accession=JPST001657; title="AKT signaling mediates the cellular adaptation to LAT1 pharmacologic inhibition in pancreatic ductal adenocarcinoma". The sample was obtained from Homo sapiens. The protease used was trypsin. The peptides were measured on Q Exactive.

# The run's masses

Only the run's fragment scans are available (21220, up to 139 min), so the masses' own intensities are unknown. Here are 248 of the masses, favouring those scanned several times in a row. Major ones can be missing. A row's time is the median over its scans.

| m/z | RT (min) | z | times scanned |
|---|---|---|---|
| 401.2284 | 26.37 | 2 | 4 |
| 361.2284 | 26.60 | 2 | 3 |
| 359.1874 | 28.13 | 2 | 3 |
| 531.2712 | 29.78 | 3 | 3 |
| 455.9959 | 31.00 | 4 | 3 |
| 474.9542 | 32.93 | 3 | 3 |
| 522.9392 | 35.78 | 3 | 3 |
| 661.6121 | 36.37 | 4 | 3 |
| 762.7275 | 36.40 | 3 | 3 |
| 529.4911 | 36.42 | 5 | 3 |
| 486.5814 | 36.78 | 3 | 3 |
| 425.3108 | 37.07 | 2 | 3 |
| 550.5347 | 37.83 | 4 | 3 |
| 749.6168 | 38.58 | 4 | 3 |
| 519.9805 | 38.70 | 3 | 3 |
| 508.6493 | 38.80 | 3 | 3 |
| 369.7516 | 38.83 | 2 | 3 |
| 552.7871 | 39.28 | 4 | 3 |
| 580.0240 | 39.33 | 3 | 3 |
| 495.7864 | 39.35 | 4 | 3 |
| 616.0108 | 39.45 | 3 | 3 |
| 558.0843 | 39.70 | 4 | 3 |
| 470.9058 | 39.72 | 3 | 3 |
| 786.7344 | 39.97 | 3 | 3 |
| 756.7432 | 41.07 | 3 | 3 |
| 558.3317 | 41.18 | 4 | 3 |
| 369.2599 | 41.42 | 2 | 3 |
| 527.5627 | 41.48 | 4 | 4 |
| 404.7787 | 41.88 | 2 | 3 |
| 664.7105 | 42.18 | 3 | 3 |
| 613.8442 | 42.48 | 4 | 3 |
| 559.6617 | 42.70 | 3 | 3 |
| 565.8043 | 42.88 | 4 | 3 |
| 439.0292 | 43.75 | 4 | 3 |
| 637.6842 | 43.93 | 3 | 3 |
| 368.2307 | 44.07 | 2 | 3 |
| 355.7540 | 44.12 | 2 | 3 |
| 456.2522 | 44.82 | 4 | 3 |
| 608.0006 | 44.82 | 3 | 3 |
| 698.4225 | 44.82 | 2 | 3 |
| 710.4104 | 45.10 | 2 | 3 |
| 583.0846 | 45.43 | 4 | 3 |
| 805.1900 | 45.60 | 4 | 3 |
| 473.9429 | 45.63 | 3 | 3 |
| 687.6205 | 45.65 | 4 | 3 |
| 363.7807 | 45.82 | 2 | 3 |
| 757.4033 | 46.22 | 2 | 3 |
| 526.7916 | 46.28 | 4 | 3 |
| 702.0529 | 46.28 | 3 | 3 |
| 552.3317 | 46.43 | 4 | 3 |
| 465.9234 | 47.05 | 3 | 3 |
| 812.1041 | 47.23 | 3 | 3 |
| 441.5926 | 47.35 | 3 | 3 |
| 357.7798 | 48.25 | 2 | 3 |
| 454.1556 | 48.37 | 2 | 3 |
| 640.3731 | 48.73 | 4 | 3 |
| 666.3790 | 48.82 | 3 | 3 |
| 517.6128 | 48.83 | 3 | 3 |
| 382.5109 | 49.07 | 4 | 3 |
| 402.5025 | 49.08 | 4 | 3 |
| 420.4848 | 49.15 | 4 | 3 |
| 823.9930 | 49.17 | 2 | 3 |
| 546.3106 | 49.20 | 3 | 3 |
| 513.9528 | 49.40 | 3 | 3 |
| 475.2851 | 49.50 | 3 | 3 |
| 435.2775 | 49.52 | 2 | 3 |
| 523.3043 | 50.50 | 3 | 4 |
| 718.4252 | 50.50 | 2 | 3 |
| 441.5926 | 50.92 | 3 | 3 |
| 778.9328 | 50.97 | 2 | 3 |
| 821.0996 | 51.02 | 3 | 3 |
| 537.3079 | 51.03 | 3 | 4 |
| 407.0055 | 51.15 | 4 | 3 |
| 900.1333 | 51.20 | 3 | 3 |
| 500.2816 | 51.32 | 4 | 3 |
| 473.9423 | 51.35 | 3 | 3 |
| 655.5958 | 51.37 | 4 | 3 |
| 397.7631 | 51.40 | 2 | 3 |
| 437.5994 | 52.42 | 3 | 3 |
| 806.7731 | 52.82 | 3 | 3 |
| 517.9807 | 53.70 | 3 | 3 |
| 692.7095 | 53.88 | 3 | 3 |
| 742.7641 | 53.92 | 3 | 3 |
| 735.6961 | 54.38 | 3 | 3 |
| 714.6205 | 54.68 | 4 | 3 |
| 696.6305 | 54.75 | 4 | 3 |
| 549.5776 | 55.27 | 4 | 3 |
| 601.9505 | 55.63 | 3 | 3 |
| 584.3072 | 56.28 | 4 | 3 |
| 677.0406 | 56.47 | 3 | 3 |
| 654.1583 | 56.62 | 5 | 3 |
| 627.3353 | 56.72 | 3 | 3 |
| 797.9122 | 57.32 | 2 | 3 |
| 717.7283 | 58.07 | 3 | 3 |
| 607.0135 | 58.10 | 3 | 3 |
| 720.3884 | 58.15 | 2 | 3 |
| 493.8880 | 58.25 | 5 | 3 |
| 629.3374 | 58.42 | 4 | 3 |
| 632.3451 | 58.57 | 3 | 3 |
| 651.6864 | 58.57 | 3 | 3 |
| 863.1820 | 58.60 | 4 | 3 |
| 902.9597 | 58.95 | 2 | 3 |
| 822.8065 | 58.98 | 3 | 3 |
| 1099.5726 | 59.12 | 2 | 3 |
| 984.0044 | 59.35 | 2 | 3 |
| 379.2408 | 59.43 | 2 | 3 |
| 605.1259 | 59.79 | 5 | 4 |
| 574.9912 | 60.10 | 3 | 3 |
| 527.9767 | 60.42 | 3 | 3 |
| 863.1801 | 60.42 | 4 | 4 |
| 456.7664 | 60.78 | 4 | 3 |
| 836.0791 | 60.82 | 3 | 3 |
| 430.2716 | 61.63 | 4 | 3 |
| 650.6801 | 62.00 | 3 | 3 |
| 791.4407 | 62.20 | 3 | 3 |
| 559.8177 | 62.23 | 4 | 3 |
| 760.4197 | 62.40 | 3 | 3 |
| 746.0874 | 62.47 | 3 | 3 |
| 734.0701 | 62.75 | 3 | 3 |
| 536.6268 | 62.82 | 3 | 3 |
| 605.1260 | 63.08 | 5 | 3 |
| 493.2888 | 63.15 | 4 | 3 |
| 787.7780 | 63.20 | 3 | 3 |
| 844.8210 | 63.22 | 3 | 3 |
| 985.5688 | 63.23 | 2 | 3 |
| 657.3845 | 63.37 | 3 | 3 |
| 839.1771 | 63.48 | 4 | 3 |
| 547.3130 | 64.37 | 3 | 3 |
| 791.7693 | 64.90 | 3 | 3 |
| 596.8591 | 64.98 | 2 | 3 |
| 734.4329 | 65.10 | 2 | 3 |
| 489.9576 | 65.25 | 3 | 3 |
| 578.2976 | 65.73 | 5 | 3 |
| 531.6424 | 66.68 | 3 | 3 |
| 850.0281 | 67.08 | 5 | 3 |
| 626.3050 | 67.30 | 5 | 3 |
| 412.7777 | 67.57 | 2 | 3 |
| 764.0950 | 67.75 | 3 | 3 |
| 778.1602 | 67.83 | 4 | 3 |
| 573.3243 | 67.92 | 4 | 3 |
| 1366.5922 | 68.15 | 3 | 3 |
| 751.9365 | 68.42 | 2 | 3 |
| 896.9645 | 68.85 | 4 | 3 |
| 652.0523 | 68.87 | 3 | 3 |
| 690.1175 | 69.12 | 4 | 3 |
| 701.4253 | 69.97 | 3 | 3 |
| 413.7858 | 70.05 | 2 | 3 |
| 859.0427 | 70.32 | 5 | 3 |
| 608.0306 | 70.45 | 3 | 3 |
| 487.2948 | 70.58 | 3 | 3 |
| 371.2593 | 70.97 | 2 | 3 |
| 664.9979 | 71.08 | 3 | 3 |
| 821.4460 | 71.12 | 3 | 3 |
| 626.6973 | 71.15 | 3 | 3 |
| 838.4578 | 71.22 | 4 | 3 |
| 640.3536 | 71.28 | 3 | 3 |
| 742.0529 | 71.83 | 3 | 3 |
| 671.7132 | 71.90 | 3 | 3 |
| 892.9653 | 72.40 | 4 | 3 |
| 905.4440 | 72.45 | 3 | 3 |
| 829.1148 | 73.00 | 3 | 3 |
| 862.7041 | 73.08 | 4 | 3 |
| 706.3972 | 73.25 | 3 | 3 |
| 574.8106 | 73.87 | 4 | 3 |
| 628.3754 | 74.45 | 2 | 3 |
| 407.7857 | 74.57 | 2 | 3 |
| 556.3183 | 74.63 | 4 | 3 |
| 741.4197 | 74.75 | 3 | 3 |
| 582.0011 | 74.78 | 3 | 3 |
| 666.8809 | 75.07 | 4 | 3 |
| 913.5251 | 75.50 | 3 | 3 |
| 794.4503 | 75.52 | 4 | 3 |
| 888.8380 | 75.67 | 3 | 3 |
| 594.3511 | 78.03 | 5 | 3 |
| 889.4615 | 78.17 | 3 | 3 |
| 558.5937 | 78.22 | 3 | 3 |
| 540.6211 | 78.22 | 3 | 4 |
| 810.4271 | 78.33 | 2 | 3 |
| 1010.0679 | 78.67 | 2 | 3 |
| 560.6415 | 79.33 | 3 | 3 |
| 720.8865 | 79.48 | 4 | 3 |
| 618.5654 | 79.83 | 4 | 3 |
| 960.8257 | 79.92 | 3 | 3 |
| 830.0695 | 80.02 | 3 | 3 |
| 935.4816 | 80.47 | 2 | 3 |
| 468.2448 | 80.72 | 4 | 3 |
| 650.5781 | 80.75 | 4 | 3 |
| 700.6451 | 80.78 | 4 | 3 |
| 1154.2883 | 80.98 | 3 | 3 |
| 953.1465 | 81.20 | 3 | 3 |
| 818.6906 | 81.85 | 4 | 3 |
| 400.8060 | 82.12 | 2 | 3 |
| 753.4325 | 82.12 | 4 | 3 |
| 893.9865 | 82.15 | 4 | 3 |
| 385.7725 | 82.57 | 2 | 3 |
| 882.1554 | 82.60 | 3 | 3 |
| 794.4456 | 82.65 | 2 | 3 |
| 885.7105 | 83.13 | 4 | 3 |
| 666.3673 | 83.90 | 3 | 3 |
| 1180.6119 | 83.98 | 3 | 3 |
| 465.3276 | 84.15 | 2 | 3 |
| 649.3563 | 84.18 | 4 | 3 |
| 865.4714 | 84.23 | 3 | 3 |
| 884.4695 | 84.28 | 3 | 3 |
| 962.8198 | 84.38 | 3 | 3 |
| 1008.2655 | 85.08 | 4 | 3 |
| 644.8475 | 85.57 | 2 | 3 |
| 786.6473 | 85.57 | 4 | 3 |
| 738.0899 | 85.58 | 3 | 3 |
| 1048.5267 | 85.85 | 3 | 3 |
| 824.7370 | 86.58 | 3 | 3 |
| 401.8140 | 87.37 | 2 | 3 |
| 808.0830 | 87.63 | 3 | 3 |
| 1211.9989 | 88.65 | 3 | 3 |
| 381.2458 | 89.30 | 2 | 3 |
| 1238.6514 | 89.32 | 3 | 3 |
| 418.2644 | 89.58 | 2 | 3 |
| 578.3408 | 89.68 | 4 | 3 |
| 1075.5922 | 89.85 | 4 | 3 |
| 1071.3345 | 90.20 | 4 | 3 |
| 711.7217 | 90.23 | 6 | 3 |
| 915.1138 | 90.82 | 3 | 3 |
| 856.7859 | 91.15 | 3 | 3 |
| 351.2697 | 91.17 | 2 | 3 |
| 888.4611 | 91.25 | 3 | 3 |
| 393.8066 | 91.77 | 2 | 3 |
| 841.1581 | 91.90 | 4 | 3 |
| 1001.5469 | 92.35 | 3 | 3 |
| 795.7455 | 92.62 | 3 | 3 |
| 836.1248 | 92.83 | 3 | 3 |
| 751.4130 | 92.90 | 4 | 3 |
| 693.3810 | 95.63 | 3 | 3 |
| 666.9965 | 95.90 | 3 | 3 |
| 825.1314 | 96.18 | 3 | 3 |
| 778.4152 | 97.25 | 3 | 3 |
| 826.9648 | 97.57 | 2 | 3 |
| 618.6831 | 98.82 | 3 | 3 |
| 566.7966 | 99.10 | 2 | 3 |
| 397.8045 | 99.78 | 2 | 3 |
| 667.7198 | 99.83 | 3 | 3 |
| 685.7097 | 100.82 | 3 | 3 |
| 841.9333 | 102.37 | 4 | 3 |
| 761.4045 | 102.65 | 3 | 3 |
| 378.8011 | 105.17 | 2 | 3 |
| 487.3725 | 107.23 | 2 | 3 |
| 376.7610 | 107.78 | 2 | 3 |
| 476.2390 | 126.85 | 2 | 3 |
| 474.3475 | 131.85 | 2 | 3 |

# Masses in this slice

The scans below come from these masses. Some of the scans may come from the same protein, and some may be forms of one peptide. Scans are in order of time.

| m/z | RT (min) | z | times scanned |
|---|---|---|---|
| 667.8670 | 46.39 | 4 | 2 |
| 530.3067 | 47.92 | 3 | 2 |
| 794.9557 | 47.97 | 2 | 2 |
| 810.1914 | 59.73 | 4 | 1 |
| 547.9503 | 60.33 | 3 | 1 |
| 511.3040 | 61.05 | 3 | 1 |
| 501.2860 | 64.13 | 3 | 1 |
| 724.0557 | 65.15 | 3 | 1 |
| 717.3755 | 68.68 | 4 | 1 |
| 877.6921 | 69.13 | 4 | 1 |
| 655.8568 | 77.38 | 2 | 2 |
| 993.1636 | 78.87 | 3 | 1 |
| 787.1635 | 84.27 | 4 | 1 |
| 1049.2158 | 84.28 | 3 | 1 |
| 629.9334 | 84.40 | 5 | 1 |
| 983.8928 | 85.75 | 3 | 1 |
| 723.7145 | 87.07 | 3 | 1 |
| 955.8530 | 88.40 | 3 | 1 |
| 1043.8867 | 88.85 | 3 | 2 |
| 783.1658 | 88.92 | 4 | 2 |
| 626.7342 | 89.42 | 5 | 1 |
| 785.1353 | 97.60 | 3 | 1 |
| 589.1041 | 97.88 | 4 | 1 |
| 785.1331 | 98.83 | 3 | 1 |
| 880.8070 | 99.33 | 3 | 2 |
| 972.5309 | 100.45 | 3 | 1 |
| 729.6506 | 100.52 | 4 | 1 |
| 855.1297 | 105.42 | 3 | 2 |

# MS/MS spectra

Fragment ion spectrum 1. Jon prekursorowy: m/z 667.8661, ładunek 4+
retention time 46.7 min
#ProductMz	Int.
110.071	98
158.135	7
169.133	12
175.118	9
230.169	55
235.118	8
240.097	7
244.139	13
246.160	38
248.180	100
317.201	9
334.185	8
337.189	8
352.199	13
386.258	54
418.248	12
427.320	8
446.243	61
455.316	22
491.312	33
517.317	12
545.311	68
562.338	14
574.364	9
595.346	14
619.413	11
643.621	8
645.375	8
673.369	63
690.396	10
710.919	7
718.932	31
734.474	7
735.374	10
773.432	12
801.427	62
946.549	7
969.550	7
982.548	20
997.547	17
Call: no reliable match

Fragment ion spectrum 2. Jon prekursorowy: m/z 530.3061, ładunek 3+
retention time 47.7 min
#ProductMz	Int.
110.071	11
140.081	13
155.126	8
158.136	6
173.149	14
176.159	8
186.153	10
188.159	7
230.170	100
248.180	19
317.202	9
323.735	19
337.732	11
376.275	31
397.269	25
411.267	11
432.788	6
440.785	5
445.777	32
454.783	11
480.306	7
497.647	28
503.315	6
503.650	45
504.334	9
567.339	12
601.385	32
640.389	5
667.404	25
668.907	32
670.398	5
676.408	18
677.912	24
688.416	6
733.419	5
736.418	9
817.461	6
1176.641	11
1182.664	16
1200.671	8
Call: (+229.16)-SK(+229.16)FS(+79.97)PQK(+229.16) (almost certain)
From: E3 ubiquitin-protein ligase RAD18 (RAD18, Q9NS91)
Matched peaks: cleaved tag = 230.170, b1 = 317.202, b2++ = 337.732, y1 = 376.275, b3++ = 411.267, b4-H3PO4++ = 445.777, p-H3PO4+++ = 497.647, y2 = 504.334, y3 = 601.385

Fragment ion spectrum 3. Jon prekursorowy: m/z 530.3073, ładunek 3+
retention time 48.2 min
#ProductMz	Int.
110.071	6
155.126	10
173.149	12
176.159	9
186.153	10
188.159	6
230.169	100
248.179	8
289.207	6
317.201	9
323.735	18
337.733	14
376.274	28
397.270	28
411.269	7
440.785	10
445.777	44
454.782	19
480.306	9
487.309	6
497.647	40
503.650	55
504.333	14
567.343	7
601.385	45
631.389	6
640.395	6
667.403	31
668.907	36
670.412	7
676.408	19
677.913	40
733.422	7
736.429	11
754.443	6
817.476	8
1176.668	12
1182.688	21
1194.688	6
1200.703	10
Same precursor as scan 2. Shared peaks include that scan's b1, b2++, b3++, y1, y2 and y3.
Call: (+229.16)-SK(+229.16)FS(+79.97)PQK(+229.16) (almost certain)
From: E3 ubiquitin-protein ligase RAD18 (RAD18, Q9NS91)
Matched peaks: cleaved tag = 230.169, a1 = 289.207, b1 = 317.201, b2++ = 337.733, y1 = 376.274, b3++ = 411.269, b4-H3PO4++ = 445.777, y2-NH3 = 487.309, p-H3PO4+++ = 497.647, y2 = 504.333, y3 = 601.385, y4-H3PO4 = 670.412, y5-H3PO4 = 817.476

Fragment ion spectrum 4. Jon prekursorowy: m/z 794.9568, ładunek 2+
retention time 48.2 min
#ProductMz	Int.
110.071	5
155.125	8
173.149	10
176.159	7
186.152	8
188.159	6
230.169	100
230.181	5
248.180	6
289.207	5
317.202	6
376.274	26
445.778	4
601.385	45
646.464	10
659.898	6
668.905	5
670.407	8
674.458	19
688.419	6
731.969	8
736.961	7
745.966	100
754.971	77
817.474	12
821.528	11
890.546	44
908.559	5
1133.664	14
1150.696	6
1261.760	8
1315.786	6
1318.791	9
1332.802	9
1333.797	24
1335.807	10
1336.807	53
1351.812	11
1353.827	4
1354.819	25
The same neutral mass as scan 3, in a different charge state and at about the same time. The peaks in common include that scan's b1, y1 and y3.
Call: (+229.16)-SK(+229.16)FS(+79.97)PQK(+229.16) (almost certain)
From: E3 ubiquitin-protein ligase RAD18 (RAD18, Q9NS91)
Matched peaks: cleaved tag = 230.169, a1 = 289.207, b1 = 317.202, y1 = 376.274, b4-H3PO4++ = 445.778, y3 = 601.385, a2 = 646.464, y4-H3PO4 = 670.407, b2 = 674.458, p-H3PO4++ = 745.966, y5-H3PO4 = 817.474, b3 = 821.528, b4-H3PO4 = 890.546

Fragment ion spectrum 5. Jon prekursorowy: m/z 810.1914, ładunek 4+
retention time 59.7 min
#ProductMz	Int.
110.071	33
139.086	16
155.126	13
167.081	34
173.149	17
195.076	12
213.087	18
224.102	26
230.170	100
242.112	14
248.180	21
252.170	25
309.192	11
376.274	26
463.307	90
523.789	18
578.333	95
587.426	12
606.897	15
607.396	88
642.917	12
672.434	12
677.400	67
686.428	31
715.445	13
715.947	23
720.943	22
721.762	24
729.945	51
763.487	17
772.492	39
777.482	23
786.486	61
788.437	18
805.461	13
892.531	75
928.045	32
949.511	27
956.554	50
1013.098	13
Call: (+229.16)-K(+229.16)K(+229.16)PGDASSLPDAGLS(+79.97)PGSQVDSK(+229.16) (almost certain)
From: Unconventional myosin-IXb (MYO9B, Q13459)
Matched peaks: int(PD) = 213.087, int(PGS-H2O) = 224.102, cleaved tag = 230.170, int(PGS) = 242.112, y1 = 376.274, y2 = 463.307, y8++ = 523.789, y3 = 578.333, b1 = 587.426, b5++ = 607.396, b6++ = 642.917, y4 = 677.400, b7++ = 686.428, b8-H2O++ = 720.943, b8++ = 729.945, b9-H2O++ = 777.482, b9++ = 786.486, y5-NH3 = 788.437, y5 = 805.461, b11++ = 892.531, b12++ = 928.045, y7 = 949.511, b13++ = 956.554, b14++ = 1013.098

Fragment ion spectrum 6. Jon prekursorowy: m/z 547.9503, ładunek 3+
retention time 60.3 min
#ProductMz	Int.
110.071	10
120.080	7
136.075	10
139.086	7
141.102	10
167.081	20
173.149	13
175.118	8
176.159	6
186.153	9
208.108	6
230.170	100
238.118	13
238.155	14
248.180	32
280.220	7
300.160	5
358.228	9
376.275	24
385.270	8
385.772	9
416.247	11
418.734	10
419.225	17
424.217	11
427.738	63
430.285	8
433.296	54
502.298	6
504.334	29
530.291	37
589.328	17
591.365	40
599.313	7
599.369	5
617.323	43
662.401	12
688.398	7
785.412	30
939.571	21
Call: (+229.16)-WNSVS(+79.97)PASAGK(+229.16) (almost certain)
From: Protein LYRIC (MTDH, Q86UE4)
Matched peaks: cleaved tag = 230.170, y1 = 376.275, b1 = 416.247, y2 = 433.296, a2 = 502.298, y3 = 504.334, b2 = 530.291, a3 = 589.328, y4 = 591.365, b3-H2O = 599.313, b3 = 617.323, y5 = 662.401, b5-H3PO4 = 785.412

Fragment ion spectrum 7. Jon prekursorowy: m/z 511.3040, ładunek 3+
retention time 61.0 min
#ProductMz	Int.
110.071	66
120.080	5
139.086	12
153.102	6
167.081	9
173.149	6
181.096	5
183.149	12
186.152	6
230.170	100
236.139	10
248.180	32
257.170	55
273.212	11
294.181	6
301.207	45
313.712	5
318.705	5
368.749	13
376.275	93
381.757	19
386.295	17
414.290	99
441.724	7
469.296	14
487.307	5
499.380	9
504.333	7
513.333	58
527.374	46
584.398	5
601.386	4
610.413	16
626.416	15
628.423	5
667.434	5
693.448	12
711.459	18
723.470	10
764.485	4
Call: (+229.16)-ALITT(+79.97)PLHK(+229.16) (highly likely); alternatively (+229.16)-ALIT(+79.97)TPLHK(+229.16) (less likely)
These differ only in where the modification sits.
From: Myb-related protein A (MYBL1, P10243)
Matched peaks (top candidate): immonium H = 110.071, cleaved tag = 230.170, y2++ = 257.170, a1 = 273.212, b1 = 301.207, y3++ = 313.712, y1 = 376.275, a2 = 386.295, b2 = 414.290, a3 = 499.380, y2 = 513.333, b3 = 527.374, b4-H2O = 610.413, y3 = 626.416, b4 = 628.423, b5-H3PO4 = 711.459, y4 = 723.470

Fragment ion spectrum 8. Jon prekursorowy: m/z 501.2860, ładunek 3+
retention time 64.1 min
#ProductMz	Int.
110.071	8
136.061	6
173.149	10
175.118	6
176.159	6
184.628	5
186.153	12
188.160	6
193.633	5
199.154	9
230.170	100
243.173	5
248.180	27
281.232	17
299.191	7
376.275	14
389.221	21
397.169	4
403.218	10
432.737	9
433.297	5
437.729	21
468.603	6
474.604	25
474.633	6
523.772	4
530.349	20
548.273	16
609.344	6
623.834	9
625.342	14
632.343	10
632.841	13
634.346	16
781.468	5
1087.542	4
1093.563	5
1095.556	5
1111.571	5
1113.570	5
Call: (+229.16)-S(+79.97)PPLGLISRPR (about even)
From: Mitogen-activated protein kinase kinase kinase 11 (MAP3K11, Q16584), if the peptide is right
Matched peaks: y1 = 175.118, cleaved tag = 230.170, b1 = 397.169, y7-NH3 = 781.468

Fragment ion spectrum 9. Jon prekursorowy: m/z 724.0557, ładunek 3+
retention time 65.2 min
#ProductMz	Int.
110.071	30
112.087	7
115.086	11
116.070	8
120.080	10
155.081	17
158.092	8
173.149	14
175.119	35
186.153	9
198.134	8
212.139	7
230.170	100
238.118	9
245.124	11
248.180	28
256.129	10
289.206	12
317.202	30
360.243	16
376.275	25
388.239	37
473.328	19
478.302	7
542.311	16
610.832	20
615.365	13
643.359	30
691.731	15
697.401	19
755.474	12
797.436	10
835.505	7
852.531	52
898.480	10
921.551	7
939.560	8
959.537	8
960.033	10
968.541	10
Call: (+229.16)-SAPGTPGTPRS(+79.97)PPLGLISR (highly likely); alternatively (+229.16)-SAPGTPGT(+79.97)PRSPPLGLISR (less likely)
These differ only in where the modification sits.
From: Mitogen-activated protein kinase kinase kinase 11 (MAP3K11, Q16584)
Matched peaks (top candidate): immonium R-NH3 = 112.087, int(PG) = 155.081, y1-NH3 = 158.092, y1 = 175.119, cleaved tag = 230.170, int(PGT-H2O) = 238.118, y2-NH3 = 245.124, int(PGT) = 256.129, a1 = 289.206, b1 = 317.202, a2 = 360.243, b2 = 388.239, int(PPLGL) = 478.302, b4 = 542.311, b11-H3PO4++ = 610.832, a5 = 615.365, b5 = 643.359, y7 = 755.474, b7 = 797.436, y8-NH3 = 835.505, y8 = 852.531, b8 = 898.480, y9-H3PO4 = 921.551

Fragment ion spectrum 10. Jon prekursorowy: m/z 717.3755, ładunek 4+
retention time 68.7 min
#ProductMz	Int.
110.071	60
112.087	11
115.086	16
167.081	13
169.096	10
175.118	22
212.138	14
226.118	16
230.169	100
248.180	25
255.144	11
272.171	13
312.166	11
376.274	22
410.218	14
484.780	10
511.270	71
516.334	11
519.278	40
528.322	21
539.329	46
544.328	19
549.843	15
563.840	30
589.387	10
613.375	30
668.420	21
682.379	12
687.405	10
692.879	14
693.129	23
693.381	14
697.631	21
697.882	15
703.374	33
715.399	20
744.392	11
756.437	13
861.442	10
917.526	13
Call: (+229.16)-MGTPVPRPPQDMGQIGVRT(+79.97)PLGPR (highly likely)
From: Splicing factor 3B subunit 2 (SF3B2, Q13435)
Matched peaks: immonium R-NH3 = 112.087, y1 = 175.118, cleaved tag = 230.169, y2-NH3 = 255.144, y2 = 272.171, y3-NH3 = 312.166, b7++ = 484.780, b3 = 519.278, y5 = 539.329, y13-H3PO4++ = 682.379, a5 = 687.405, p-H3PO4++++ = 692.879, p-H3PO4++++ iso1 = 693.129, p-H3PO4++++ iso2 = 693.381, b11++ = 703.374, b5 = 715.399, b14++ = 861.442

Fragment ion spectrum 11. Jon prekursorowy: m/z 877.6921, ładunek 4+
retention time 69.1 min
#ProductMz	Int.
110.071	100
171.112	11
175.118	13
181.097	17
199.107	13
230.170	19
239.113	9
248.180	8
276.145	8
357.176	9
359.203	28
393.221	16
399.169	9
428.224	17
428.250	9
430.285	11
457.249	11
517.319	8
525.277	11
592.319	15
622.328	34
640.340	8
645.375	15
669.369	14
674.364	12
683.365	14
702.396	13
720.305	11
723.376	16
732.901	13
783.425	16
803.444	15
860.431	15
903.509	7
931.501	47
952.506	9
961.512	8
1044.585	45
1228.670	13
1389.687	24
Call: (+229.16)-SLSQGTQLPSHVTPTTGVPTMSLHTPPS(+79.97)PSR (almost certain)
From: CCR4-NOT transcription complex subunit 2 (CNOT2, Q9NZN8)
Matched peaks: immonium H = 110.071, int(TP-CO) = 171.112, y1 = 175.118, int(TP-H2O) = 181.097, int(TP) = 199.107, cleaved tag = 230.170, int(HT) = 239.113, int(PTTG) = 357.176, y3 = 359.203, y4-H3PO4 = 428.224, b2 = 430.285, b3 = 517.319, y5-H3PO4 = 525.277, y6-H3PO4 = 622.328, b4 = 645.375, b11-H2O++ = 674.364, b11++ = 683.365, b5 = 702.396, y6 = 720.305, y7-H3PO4 = 723.376, b12++ = 732.901, b13++ = 783.425, b6 = 803.444, y8-H3PO4 = 860.431, a7 = 903.509, b7 = 931.501, b17-H2O++ = 952.506, b17++ = 961.512, b8 = 1044.585, b10 = 1228.670, y13-H3PO4 = 1389.687

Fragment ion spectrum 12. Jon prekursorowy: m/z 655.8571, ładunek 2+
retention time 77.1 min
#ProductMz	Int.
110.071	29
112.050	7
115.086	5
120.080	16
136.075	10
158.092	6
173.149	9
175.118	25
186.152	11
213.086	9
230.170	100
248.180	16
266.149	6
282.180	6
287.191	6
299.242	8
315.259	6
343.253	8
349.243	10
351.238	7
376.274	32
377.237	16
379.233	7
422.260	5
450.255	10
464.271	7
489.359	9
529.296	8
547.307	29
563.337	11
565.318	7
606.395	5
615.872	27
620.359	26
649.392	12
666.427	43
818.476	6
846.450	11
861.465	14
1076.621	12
Call: (+229.16)-FST(+79.97)PPAILR (almost certain)
From: Myb-related protein A (MYBL1, P10243)
Matched peaks: immonium F = 120.080, y1-NH3 = 158.092, y1 = 175.118, cleaved tag = 230.170, int(PPA) = 266.149, int(PAI) = 282.180, a1 = 349.243, b1 = 377.237, int(PPAI) = 379.233, b2 = 464.271, b3-H3PO4 = 547.307, y6-NH3 = 649.392, y6 = 666.427

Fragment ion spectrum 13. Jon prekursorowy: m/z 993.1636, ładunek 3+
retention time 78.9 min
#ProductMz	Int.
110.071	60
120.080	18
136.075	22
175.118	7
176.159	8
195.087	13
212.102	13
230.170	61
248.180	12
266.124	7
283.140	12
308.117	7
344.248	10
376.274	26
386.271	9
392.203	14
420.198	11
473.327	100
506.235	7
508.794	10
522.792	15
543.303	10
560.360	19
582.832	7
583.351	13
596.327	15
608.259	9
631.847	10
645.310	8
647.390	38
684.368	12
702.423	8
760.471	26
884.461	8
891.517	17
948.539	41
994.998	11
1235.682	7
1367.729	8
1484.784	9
Call: (+229.16)-RQS(+79.97)FGGSLFAYSPGGAHGMLSSPK(+229.16) (more likely than not); alternatively (+229.16)-RQSFGGS(+79.97)LFAYSPGGAHGMLSSPK(+229.16) (less likely)
These differ only in where the modification sits.
From: AT-rich interactive domain-containing protein 3A (ARID3A, Q99856)
Matched peaks (top candidate): immonium H = 110.071, immonium F = 120.080, immonium Y = 136.075, int(HG) = 195.087, int(PGG) = 212.102, cleaved tag = 230.170, int(GAH) = 266.124, int(PGGA) = 283.140, y1 = 376.274, b1 = 386.271, int(PGGAH) = 420.198, y2 = 473.327, b7-H2O++ = 506.235, b8-H3PO4++ = 522.792, y8++ = 543.303, y3 = 560.360, b3-H3PO4 = 583.351, b9-H3PO4++ = 596.327, b10-H3PO4++ = 631.847, b9++ = 645.310, y4 = 647.390, y12++ = 684.368, y5 = 760.471, y6 = 891.517, y7 = 948.539, b18-H3PO4++ = 994.998, y12 = 1367.729

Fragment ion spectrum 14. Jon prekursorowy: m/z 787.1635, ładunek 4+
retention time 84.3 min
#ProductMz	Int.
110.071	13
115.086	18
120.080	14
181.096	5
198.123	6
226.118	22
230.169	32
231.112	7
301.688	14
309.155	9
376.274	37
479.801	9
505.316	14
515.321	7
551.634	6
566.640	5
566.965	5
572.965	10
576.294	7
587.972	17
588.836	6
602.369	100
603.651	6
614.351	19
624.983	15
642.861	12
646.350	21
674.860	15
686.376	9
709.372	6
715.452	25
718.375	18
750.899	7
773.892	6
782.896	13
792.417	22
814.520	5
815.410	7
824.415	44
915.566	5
Call: (+229.16)-K(+229.16)IEEAM(+15.99)DGSET(+79.97)PQLFTVLPEK(+229.16) (highly likely); alternatively (+229.16)-K(+229.16)IEEAM(+15.99)DGS(+79.97)ETPQLFTVLPEK(+229.16) (less likely)
These differ only in where the modification sits.
From: Splicing factor 3B subunit 2 (SF3B2, Q13435)
Matched peaks (top candidate): immonium F = 120.080, int(PQ-CO) = 198.123, int(PQ) = 226.118, cleaved tag = 230.169, y3++ = 301.688, y1 = 376.274, b4++ = 479.801, y2 = 505.316, b5++ = 515.321, b6++ = 588.836, y3 = 602.369, b7++ = 646.350, b8++ = 674.860, b9-H2O++ = 709.372, y4 = 715.452, b9++ = 718.375, b10-H2O++ = 773.892, b10++ = 782.896, y5 = 814.520, b11-H3PO4++ = 824.415, y6 = 915.566

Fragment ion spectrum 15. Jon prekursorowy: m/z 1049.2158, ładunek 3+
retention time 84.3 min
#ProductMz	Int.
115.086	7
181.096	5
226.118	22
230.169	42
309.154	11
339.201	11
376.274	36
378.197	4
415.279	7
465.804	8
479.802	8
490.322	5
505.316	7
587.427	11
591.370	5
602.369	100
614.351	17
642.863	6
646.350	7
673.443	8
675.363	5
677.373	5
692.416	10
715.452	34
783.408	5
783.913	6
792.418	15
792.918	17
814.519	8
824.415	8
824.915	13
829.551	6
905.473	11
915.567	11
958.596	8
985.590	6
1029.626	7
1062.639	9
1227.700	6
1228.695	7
The same neutral mass as scan 14, at another charge and at about the same time. Recurring here: that scan's b4++, b7++, y1, y2, y3, y4, y5 and y6.
Call: (+229.16)-K(+229.16)IEEAM(+15.99)DGSET(+79.97)PQLFTVLPEK(+229.16) (more likely than not); alternatively (+229.16)-K(+229.16)IEEAM(+15.99)DGS(+79.97)ETPQLFTVLPEK(+229.16) (less likely)
These differ only in where the modification sits.
From: Splicing factor 3B subunit 2 (SF3B2, Q13435)
Matched peaks (top candidate): int(PQ) = 226.118, cleaved tag = 230.169, int(PQL) = 339.201, y1 = 376.274, b3++ = 415.279, b4++ = 479.802, y2 = 505.316, b1 = 587.427, y3 = 602.369, b7++ = 646.350, y4 = 715.452, y5 = 814.519, b11-H3PO4++ = 824.415, b11-H3PO4++ iso1 = 824.915, b3 = 829.551, y6 = 915.567, b4 = 958.596, b5 = 1029.626, y7 = 1062.639, b7-CH4SO = 1227.700, b7-CH4SO iso1 = 1228.695

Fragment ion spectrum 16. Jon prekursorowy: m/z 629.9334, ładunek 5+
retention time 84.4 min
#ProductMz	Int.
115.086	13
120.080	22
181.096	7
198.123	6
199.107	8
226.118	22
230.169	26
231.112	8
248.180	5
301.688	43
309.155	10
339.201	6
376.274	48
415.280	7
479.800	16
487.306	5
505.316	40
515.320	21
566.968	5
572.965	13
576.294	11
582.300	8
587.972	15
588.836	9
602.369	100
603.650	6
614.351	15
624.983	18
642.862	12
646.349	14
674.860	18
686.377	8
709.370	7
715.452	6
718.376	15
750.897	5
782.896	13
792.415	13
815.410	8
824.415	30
Same neutral mass as scan 14, at another charge and at about the same time. The peaks in common include that scan's b8++, b9++, b10++, y1, y2, y3, y3++ and y4.
Call: (+229.16)-K(+229.16)IEEAM(+15.99)DGSET(+79.97)PQLFTVLPEK(+229.16) (highly likely); alternatively (+229.16)-K(+229.16)IEEAM(+15.99)DGSETPQLFT(+79.97)VLPEK(+229.16) (less likely)
These differ only in where the modification sits.
From: Splicing factor 3B subunit 2 (SF3B2, Q13435)
Matched peaks (top candidate): immonium F = 120.080, int(PQ-CO) = 198.123, int(PQ) = 226.118, cleaved tag = 230.169, y3++ = 301.688, int(PQL) = 339.201, y1 = 376.274, b3++ = 415.280, b4++ = 479.800, y2-H2O = 487.306, y2 = 505.316, b5++ = 515.320, b6++ = 588.836, y3 = 602.369, b7++ = 646.349, b8++ = 674.860, b9-H2O++ = 709.370, y4 = 715.452, b9++ = 718.376, b10++ = 782.896, b11-H3PO4++ = 824.415

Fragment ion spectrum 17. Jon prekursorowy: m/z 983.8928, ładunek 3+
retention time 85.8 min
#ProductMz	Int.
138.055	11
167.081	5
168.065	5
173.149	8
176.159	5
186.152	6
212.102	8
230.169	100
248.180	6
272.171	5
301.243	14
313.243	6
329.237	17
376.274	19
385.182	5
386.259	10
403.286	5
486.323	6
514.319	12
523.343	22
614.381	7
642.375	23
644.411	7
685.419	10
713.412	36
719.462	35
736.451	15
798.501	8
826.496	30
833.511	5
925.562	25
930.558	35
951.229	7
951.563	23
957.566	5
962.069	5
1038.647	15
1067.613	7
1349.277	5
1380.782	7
Call: (+229.16)-VGQQAIVLC(+57.02)IS(+79.97)PSK(+229.16)PNPVFK(+229.16) (almost certain)
From: Nuclear respiratory factor 1 (NRF1, Q16656)
Matched peaks: int(PN) = 212.102, cleaved tag = 230.169, a1 = 301.243, b1 = 329.237, y1 = 376.274, int(GQQA) = 385.182, b2 = 386.259, a3 = 486.323, b3 = 514.319, y2 = 523.343, a4 = 614.381, b4 = 642.375, y7++ = 644.411, a5 = 685.419, b5 = 713.412, y4 = 719.462, y9++ = 736.451, a6 = 798.501, b6 = 826.496, y5 = 833.511, b7 = 925.562, y6 = 930.558, p-H3PO4+++ = 951.229, b8 = 1038.647, b11-H3PO4 = 1380.782

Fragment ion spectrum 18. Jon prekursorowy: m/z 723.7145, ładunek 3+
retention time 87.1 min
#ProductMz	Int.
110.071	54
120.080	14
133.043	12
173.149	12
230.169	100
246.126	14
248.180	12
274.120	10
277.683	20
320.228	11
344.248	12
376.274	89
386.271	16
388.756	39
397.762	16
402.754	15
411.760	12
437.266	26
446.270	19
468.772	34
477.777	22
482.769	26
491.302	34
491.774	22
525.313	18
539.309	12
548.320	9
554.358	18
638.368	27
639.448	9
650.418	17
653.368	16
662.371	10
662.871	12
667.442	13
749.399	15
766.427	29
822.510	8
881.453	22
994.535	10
Call: (+229.16)-RVS(+79.97)LHC(+57.02)LLDQFDK(+229.16) (almost certain)
From: Protein DENND6A (DENND6A, Q8IWF6)
Matched peaks: immonium H = 110.071, immonium F = 120.080, immonium C(cam) = 133.043, cleaved tag = 230.169, int(C(+57.02)L-CO) = 246.126, int(C(+57.02)L) = 274.120, b3-H3PO4++ = 277.683, y1 = 376.274, b1 = 386.271, b5-H3PO4++ = 402.754, b6-H3PO4++ = 482.769, y2 = 491.302, b7-H3PO4++ = 539.309, b3-H3PO4 = 554.358, y3 = 638.368, b9-H3PO4++ = 653.368, b4-H3PO4 = 667.442, y4-NH3 = 749.399, y4 = 766.427, y5 = 881.453, y6 = 994.535

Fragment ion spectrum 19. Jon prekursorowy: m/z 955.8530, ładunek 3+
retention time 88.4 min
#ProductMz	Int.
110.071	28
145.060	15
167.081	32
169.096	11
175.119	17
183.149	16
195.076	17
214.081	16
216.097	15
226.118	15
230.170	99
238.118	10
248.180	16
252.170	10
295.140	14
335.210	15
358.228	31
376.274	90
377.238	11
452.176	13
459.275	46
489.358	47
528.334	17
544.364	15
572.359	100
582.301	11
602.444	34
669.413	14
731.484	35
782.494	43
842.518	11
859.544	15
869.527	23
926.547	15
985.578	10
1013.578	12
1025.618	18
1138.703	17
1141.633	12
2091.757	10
Call: (+229.16)-QTLPISGSQTGSSGVIS(+79.97)PQELLK(+229.16) (almost certain)
From: mRNA-decapping enzyme 1B (DCP1B, Q8IZD4)
Matched peaks: int(SG) = 145.060, int(SQ) = 216.097, int(PQ) = 226.118, cleaved tag = 230.170, b1 = 358.228, y1 = 376.274, b2 = 459.275, y2 = 489.358, a3 = 544.364, b3 = 572.359, y3 = 602.444, b4 = 669.413, y4 = 731.484, b5 = 782.494, y5-NH3 = 842.518, y5 = 859.544, b6 = 869.527, b7 = 926.547, b8 = 1013.578, y7-H3PO4 = 1025.618, y8-H3PO4 = 1138.703, b9 = 1141.633

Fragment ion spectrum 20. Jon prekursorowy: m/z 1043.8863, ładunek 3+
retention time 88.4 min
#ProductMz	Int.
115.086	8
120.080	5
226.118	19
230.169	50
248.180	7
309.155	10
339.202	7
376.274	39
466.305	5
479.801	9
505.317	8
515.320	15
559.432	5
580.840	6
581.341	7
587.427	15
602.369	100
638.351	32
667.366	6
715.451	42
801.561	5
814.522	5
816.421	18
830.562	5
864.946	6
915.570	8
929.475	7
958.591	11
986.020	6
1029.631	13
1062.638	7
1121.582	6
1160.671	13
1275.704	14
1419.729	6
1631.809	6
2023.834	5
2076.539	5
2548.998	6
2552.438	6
Against scan 14, this peptide measures about 15.99 Da lighter. Recurring here: that scan's b4++, b5++, y1, y2, y3, y4, y5 and y6. Shifted by that mass, divided by the ion's charge: scan 14's b6++ to 580.840, b7++ to 638.351.
Call: (+229.16)-K(+229.16)IEEAMDGSET(+79.97)PQLFTVLPEK(+229.16) (highly likely); alternatively (+229.16)-K(+229.16)IEEAMDGS(+79.97)ETPQLFTVLPEK(+229.16) (less likely)
These differ only in where the modification sits.
From: Splicing factor 3B subunit 2 (SF3B2, Q13435)
Matched peaks (top candidate): immonium F = 120.080, int(PQ) = 226.118, cleaved tag = 230.169, int(PQL) = 339.202, y1 = 376.274, b4++ = 479.801, y2 = 505.317, b5++ = 515.320, a1 = 559.432, b6++ = 580.840, b6++ iso1 = 581.341, b1 = 587.427, y3 = 602.369, b7++ = 638.351, y4 = 715.451, a3 = 801.561, y5 = 814.522, b11-H3PO4++ = 816.421, b12-H3PO4++ = 864.946, y6 = 915.570, b4 = 958.591, b5 = 1029.631, y7 = 1062.638, b6 = 1160.671, b7 = 1275.704

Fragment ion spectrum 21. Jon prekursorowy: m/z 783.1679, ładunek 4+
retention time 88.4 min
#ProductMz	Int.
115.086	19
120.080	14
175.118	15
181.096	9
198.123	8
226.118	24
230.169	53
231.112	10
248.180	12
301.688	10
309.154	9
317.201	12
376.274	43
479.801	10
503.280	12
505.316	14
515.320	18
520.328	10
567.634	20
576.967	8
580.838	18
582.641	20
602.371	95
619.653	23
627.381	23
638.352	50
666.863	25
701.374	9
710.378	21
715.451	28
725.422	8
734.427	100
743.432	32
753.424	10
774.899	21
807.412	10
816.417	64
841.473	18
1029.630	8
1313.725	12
Same neutral mass as scan 20, in a different charge state and at about the same time. Shared peaks include that scan's b5, b5++, b6++, b7++, y1, y2, y3 and y4.
Call: (+229.16)-K(+229.16)IEEAMDGSET(+79.97)PQLFTVLPEK(+229.16) (highly likely); alternatively (+229.16)-K(+229.16)IEEAMDGSETPQLFT(+79.97)VLPEK(+229.16) (less likely)
These differ only in where the modification sits.
From: Splicing factor 3B subunit 2 (SF3B2, Q13435)
Matched peaks (top candidate): immonium F = 120.080, int(PQ-CO) = 198.123, int(PQ) = 226.118, cleaved tag = 230.169, y3++ = 301.688, y1 = 376.274, b4++ = 479.801, y2 = 505.316, b5++ = 515.320, b6++ = 580.838, y3 = 602.371, b7++ = 638.352, b8++ = 666.863, b9-H2O++ = 701.374, b9++ = 710.378, y4 = 715.451, b10++ = 774.899, b11-H3PO4++ = 816.417, b5 = 1029.630

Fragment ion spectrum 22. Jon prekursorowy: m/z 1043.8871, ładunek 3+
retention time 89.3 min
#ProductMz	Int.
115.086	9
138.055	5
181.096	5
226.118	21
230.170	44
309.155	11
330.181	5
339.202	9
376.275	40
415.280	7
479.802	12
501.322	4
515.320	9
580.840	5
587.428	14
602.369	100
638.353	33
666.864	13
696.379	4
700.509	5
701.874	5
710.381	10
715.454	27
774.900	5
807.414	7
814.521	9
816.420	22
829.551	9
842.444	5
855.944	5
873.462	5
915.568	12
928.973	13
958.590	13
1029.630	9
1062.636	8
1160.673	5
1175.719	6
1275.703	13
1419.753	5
Same precursor as scan 20. Shared peaks include that scan's b7, b7++, y1, y3, y4, y5, y6 and y7.
Call: (+229.16)-K(+229.16)IEEAMDGSET(+79.97)PQLFTVLPEK(+229.16) (almost certain)
From: Splicing factor 3B subunit 2 (SF3B2, Q13435)
Matched peaks: int(PQ) = 226.118, cleaved tag = 230.170, int(PQL) = 339.202, y1 = 376.275, b3++ = 415.280, b4++ = 479.802, b5++ = 515.320, b6++ = 580.840, b1 = 587.428, y3 = 602.369, b7++ = 638.353, b8++ = 666.864, b2 = 700.509, b9++ = 710.381, y4 = 715.454, b10++ = 774.900, y5 = 814.521, b11-H3PO4++ = 816.420, b3 = 829.551, y12++ = 855.944, y6 = 915.568, b13-H3PO4++ = 928.973, b4 = 958.590, b5 = 1029.630, y7 = 1062.636, b6 = 1160.673, y8 = 1175.719, b7 = 1275.703, b9 = 1419.753

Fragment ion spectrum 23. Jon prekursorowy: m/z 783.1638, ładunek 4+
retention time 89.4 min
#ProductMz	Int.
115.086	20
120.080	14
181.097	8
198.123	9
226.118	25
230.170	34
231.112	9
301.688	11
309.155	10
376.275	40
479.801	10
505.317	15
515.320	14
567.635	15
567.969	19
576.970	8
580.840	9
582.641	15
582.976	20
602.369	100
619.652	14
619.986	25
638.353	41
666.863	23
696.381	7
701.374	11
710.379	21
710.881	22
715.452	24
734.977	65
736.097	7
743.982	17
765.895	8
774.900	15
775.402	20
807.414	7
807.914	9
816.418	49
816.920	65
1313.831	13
Same neutral mass as scan 20, in a different charge state. Recurring here: that scan's b4++, b5++, b6++, b7++, y1, y2, y3 and y4.
Call: (+229.16)-K(+229.16)IEEAMDGSET(+79.97)PQLFTVLPEK(+229.16) (more likely than not); alternatively (+229.16)-K(+229.16)IEEAMDGS(+79.97)ETPQLFTVLPEK(+229.16) (less likely); alternatively (+229.16)-K(+229.16)IEEAMDGSETPQLFT(+79.97)VLPEK(+229.16) (less likely)
These differ only in where the modification sits.
From: Splicing factor 3B subunit 2 (SF3B2, Q13435)
Matched peaks (top candidate): immonium F = 120.080, int(PQ-CO) = 198.123, int(PQ) = 226.118, cleaved tag = 230.170, y3++ = 301.688, y1 = 376.275, b4++ = 479.801, y2 = 505.317, b5++ = 515.320, b6++ = 580.840, y3 = 602.369, b7++ = 638.353, b8++ = 666.863, b9-H2O++ = 701.374, b9++ = 710.379, b9++ iso1 = 710.881, y4 = 715.452, b10-H2O++ = 765.895, b10++ = 774.900, b10++ iso1 = 775.402, b11-H3PO4++ = 816.418, b11-H3PO4++ iso1 = 816.920

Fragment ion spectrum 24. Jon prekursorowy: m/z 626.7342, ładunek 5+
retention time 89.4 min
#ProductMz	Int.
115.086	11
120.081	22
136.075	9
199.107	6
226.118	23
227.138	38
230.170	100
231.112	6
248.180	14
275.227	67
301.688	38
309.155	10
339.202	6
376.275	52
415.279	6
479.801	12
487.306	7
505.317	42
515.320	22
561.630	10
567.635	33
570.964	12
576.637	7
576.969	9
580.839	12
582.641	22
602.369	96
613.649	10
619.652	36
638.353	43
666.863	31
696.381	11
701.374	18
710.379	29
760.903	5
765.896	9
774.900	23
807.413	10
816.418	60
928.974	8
Same neutral mass as scan 20, in a different charge state. Recurring here: that scan's b4++, b5++, b6++, b7++, y1, y2 and y3.
Call: (+229.16)-K(+229.16)IEEAMDGSET(+79.97)PQLFTVLPEK(+229.16) (highly likely)
From: Splicing factor 3B subunit 2 (SF3B2, Q13435)
Matched peaks: immonium F = 120.081, int(PQ) = 226.118, cleaved tag = 230.170, y3++ = 301.688, int(PQL) = 339.202, y1 = 376.275, b3++ = 415.279, b4++ = 479.801, y2-H2O = 487.306, y2 = 505.317, b5++ = 515.320, b6++ = 580.839, y3 = 602.369, b7++ = 638.353, b8++ = 666.863, b9-H2O++ = 701.374, b9++ = 710.379, b10-H2O++ = 765.896, b10++ = 774.900, b11-H3PO4++ = 816.418, b13-H3PO4++ = 928.974

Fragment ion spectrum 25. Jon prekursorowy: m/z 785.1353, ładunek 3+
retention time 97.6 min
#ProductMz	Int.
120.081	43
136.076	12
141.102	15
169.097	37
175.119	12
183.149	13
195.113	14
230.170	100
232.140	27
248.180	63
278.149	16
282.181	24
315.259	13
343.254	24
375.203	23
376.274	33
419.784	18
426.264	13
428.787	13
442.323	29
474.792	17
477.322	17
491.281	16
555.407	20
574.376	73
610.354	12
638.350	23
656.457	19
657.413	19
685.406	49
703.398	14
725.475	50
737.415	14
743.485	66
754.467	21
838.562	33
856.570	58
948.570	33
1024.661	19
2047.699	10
Call: (+229.16)-IVLTSLPALAVPPPT(+79.97)PTK(+229.16) (almost certain)
From: Deformed epidermal autoregulatory factor 1 homolog (DEAF1, O75398)
Matched peaks: int(PA-CO) = 141.102, int(PA) = 169.097, int(PP) = 195.113, cleaved tag = 230.170, int(LPA) = 282.181, a1 = 315.259, b1 = 343.254, y1 = 376.274, y6-H3PO4++ = 426.264, b2 = 442.323, y7-H3PO4++ = 474.792, y2 = 477.322, b3 = 555.407, y3 = 574.376, b4 = 656.457, y4-H3PO4 = 657.413, b5-H2O = 725.475, b5 = 743.485, y5-H3PO4 = 754.467, b6-H2O = 838.562, b6 = 856.570, y7-H3PO4 = 948.570, b8 = 1024.661

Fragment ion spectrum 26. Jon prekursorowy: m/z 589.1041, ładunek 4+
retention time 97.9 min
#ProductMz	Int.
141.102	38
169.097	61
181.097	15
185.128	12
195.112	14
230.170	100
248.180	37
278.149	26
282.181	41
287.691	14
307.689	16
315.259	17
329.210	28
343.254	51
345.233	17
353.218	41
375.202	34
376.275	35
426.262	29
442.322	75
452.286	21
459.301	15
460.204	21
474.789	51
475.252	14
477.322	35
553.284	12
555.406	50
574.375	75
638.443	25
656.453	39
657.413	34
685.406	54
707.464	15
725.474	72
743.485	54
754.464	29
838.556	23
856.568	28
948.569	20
The same neutral mass as scan 25, in a different charge state and at about the same time. The peaks in common include scan 25's b2, b3, b4, b5, b6, y1, y2 and y3.
Call: (+229.16)-IVLTSLPALAVPPPT(+79.97)PTK(+229.16) (almost certain)
From: Deformed epidermal autoregulatory factor 1 homolog (DEAF1, O75398)
Matched peaks: int(PA-CO) = 141.102, int(PA) = 169.097, int(AL) = 185.128, int(PP) = 195.112, cleaved tag = 230.170, int(LPA) = 282.181, y3++ = 287.691, a1 = 315.259, y4-H3PO4++ = 329.210, b1 = 343.254, int(PALA) = 353.218, y1 = 376.275, y6-H3PO4++ = 426.262, b2 = 442.322, int(PALAV) = 452.286, y7-H3PO4++ = 474.789, y6++ = 475.252, y2 = 477.322, b3 = 555.406, y3 = 574.375, b4-H2O = 638.443, b4 = 656.453, y4-H3PO4 = 657.413, b5-H2O = 725.474, b5 = 743.485, y5-H3PO4 = 754.464, b6-H2O = 838.556, b6 = 856.568, y7-H3PO4 = 948.569

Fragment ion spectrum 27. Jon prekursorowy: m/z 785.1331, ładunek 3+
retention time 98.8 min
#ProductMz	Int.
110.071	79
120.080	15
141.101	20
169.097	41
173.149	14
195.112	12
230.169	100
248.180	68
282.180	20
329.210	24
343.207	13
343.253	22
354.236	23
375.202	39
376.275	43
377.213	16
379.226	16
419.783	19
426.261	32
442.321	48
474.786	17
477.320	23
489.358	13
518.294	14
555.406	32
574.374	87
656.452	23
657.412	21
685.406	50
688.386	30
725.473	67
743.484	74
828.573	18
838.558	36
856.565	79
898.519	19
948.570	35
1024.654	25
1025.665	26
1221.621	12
Same precursor as scan 25. The peaks in common include that scan's b3, b4, b5, b6, b8, y1, y2 and y3.
Call: (+229.16)-IVLTSLPALAVPPPT(+79.97)PTK(+229.16) (almost certain)
From: Deformed epidermal autoregulatory factor 1 homolog (DEAF1, O75398)
Matched peaks: int(PA-CO) = 141.101, int(PA) = 169.097, int(PP) = 195.112, cleaved tag = 230.169, int(LPA) = 282.180, y4-H3PO4++ = 329.210, b1 = 343.253, y1 = 376.275, y6-H3PO4++ = 426.261, b2 = 442.321, y7-H3PO4++ = 474.786, y2 = 477.320, b3 = 555.406, y3 = 574.374, b4 = 656.452, y4-H3PO4 = 657.412, b5-H2O = 725.473, b5 = 743.484, a6 = 828.573, b6-H2O = 838.558, b6 = 856.565, y7-H3PO4 = 948.570, b8 = 1024.654, b8 iso1 = 1025.665

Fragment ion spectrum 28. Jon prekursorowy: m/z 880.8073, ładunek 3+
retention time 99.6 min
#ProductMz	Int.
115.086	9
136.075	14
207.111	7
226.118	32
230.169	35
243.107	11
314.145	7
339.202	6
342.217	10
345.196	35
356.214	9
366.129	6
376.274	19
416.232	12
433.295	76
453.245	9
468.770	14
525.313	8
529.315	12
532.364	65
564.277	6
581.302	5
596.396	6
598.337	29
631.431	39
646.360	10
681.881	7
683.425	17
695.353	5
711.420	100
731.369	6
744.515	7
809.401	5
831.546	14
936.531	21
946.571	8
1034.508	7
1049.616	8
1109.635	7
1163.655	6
Call: none found

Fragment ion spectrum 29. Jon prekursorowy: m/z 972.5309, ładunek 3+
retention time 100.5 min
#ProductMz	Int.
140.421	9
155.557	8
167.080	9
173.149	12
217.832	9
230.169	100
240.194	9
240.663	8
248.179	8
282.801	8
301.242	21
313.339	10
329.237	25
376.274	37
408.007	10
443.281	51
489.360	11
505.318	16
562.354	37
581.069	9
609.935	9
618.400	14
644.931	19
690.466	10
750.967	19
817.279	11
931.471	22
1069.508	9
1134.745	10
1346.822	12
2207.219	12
Call: (+229.16)-VNFPEN(+0.98)GFLS(+79.97)PDK(+229.16)LSLLEK(+229.16) (highly likely)
From: DnaJ homolog subfamily A member 1 (DNAJA1, P31689)
Matched peaks: cleaved tag = 230.169, a1 = 301.242, b1 = 329.237, y1 = 376.274, b2 = 443.281, y2 = 505.318, a3 = 562.354, y3 = 618.400, y7++ = 644.931, y9++ = 750.967, b6 = 931.471

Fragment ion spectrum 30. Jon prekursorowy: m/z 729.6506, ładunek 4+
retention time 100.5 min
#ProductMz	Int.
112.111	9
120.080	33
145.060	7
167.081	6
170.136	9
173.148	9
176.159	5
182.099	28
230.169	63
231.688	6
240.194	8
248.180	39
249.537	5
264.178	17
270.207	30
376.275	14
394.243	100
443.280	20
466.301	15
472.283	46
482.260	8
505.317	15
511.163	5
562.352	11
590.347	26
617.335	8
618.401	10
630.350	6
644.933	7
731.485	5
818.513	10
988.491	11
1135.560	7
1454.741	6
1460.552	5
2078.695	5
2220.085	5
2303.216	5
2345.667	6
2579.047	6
Same neutral mass as scan 29, in a different charge state and at about the same time. Recurring here: that scan's b2, y1, y2, y3 and y7++.
Call: (+229.16)-VNFPEN(+0.98)GFLS(+79.97)PDK(+229.16)LSLLEK(+229.16) (highly likely)
From: DnaJ homolog subfamily A member 1 (DNAJA1, P31689)
Matched peaks: immonium F = 120.080, cleaved tag = 230.169, y1 = 376.275, b2 = 443.280, y6++ = 466.301, y2 = 505.317, a3 = 562.352, b3 = 590.347, y3 = 618.401, y7++ = 644.933, y4 = 731.485, y5 = 818.513, b7 = 988.491, b8 = 1135.560

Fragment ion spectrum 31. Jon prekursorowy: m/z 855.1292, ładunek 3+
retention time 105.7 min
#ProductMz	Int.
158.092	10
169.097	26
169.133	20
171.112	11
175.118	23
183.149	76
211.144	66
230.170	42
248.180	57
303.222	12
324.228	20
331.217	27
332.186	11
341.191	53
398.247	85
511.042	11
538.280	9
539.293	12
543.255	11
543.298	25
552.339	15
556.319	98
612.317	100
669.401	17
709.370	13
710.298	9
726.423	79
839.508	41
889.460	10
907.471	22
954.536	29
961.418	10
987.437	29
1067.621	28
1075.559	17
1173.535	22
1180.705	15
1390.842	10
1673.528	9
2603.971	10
Call: (+229.16)-TPDS(+79.97)PPTPAPLLLDLGIPVGQR (almost certain)
From: Mitogen-activated protein kinase kinase kinase 11 (MAP3K11, Q16584)
Matched peaks: y1-NH3 = 158.092, int(PA) = 169.097, int(LG) = 171.112, y1 = 175.118, int(PL-CO) = 183.149, int(PL) = 211.144, cleaved tag = 230.170, a1 = 303.222, int(PLL) = 324.228, b1 = 331.217, y5-NH3 = 539.293, b3 = 543.298, int(PLLLD) = 552.339, y5 = 556.319, b4-H3PO4 = 612.317, y6 = 669.401, b5-H3PO4 = 709.370, b4 = 710.298, y7 = 726.423, y8 = 839.508, b7-H3PO4 = 907.471, y9 = 954.536, b7-H2O = 987.437, y10 = 1067.621, b9-H3PO4 = 1075.559, b9 = 1173.535, y11 = 1180.705, y13 = 1390.842

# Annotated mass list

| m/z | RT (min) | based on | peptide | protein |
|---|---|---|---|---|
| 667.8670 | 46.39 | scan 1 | unassigned | - |
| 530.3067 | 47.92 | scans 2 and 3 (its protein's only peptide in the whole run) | (+229.16)-SK(+229.16)FS(+79.97)PQK(+229.16) | RAD18 (rests on one peptide) |
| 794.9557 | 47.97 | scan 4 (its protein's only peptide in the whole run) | (+229.16)-SK(+229.16)FS(+79.97)PQK(+229.16) | RAD18 (rests on one peptide) |
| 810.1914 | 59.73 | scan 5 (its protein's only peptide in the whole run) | (+229.16)-K(+229.16)K(+229.16)PGDASSLPDAGLS(+79.97)PGSQVDSK(+229.16) | MYO9B (rests on one peptide) |
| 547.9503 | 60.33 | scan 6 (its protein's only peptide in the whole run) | (+229.16)-WNSVS(+79.97)PASAGK(+229.16) | MTDH (rests on one peptide) |
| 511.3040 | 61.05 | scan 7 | (+229.16)-ALITT(+79.97)PLHK(+229.16) (site uncertain) | MYBL1 |
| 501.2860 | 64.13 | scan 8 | (+229.16)-S(+79.97)PPLGLISRPR (uncertain) | MAP3K11, if the peptide is right |
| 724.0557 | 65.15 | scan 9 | (+229.16)-SAPGTPGTPRS(+79.97)PPLGLISR (site uncertain) | MAP3K11 |
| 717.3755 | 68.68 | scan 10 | (+229.16)-MGTPVPRPPQDMGQIGVRT(+79.97)PLGPR | SF3B2 |
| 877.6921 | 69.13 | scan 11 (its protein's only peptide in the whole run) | (+229.16)-SLSQGTQLPSHVTPTTGVPTMSLHTPPS(+79.97)PSR | CNOT2 (rests on one peptide) |
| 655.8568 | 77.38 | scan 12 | (+229.16)-FST(+79.97)PPAILR | MYBL1 |
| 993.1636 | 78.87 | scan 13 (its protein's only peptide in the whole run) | (+229.16)-RQS(+79.97)FGGSLFAYSPGGAHGMLSSPK(+229.16) (site uncertain) | ARID3A (rests on one peptide) |
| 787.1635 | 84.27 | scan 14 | (+229.16)-K(+229.16)IEEAM(+15.99)DGSET(+79.97)PQLFTVLPEK(+229.16) (site uncertain) | SF3B2 |
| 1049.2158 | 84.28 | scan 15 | (+229.16)-K(+229.16)IEEAM(+15.99)DGSET(+79.97)PQLFTVLPEK(+229.16) (site uncertain) | SF3B2 |
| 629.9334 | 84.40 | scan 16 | (+229.16)-K(+229.16)IEEAM(+15.99)DGSET(+79.97)PQLFTVLPEK(+229.16) (site uncertain) | SF3B2 |
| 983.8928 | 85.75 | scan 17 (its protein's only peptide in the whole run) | (+229.16)-VGQQAIVLC(+57.02)IS(+79.97)PSK(+229.16)PNPVFK(+229.16) | NRF1 (rests on one peptide) |
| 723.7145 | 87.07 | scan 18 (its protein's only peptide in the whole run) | (+229.16)-RVS(+79.97)LHC(+57.02)LLDQFDK(+229.16) | DENND6A (rests on one peptide) |
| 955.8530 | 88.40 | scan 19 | (+229.16)-QTLPISGSQTGSSGVIS(+79.97)PQELLK(+229.16) | DCP1B |
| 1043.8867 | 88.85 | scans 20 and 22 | (+229.16)-K(+229.16)IEEAMDGSET(+79.97)PQLFTVLPEK(+229.16) | SF3B2 |
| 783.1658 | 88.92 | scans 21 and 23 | (+229.16)-K(+229.16)IEEAMDGSET(+79.97)PQLFTVLPEK(+229.16) (site uncertain) | SF3B2 |
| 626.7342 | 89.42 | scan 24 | (+229.16)-K(+229.16)IEEAMDGSET(+79.97)PQLFTVLPEK(+229.16) | SF3B2 |
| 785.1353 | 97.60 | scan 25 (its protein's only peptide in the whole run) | (+229.16)-IVLTSLPALAVPPPT(+79.97)PTK(+229.16) | DEAF1 (rests on one peptide) |
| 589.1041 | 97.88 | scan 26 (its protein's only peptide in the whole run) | (+229.16)-IVLTSLPALAVPPPT(+79.97)PTK(+229.16) | DEAF1 (rests on one peptide) |
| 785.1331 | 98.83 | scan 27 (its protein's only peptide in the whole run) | (+229.16)-IVLTSLPALAVPPPT(+79.97)PTK(+229.16) | DEAF1 (rests on one peptide) |
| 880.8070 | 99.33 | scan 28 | unassigned | - |
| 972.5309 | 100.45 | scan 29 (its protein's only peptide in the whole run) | (+229.16)-VNFPEN(+0.98)GFLS(+79.97)PDK(+229.16)LSLLEK(+229.16) | DNAJA1 (rests on one peptide) |
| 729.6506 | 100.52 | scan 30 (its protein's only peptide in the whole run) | (+229.16)-VNFPEN(+0.98)GFLS(+79.97)PDK(+229.16)LSLLEK(+229.16) | DNAJA1 (rests on one peptide) |
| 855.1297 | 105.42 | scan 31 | (+229.16)-TPDS(+79.97)PPTPAPLLLDLGIPVGQR | MAP3K11 |

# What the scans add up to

- Scans 7 and 12: 2 peptides of Myb-related protein A (MYBL1, P10243). These scans cover residues 440-448 and 518-526 of its 752 residues.
- Scans 9 and 31: 2 peptides of Mitogen-activated protein kinase kinase kinase 11 (MAP3K11, Q16584). These scans cover residues 702-723 and 748-766 of its 847 residues. Scan 8 may belong here too.
- Scans 10, 14, 15, 16, 20, 21, 22, 23 and 24: 2 peptides of Splicing factor 3B subunit 2 (SF3B2, Q13435). These scans cover residues 199-222 and 770-790 of its 895 residues.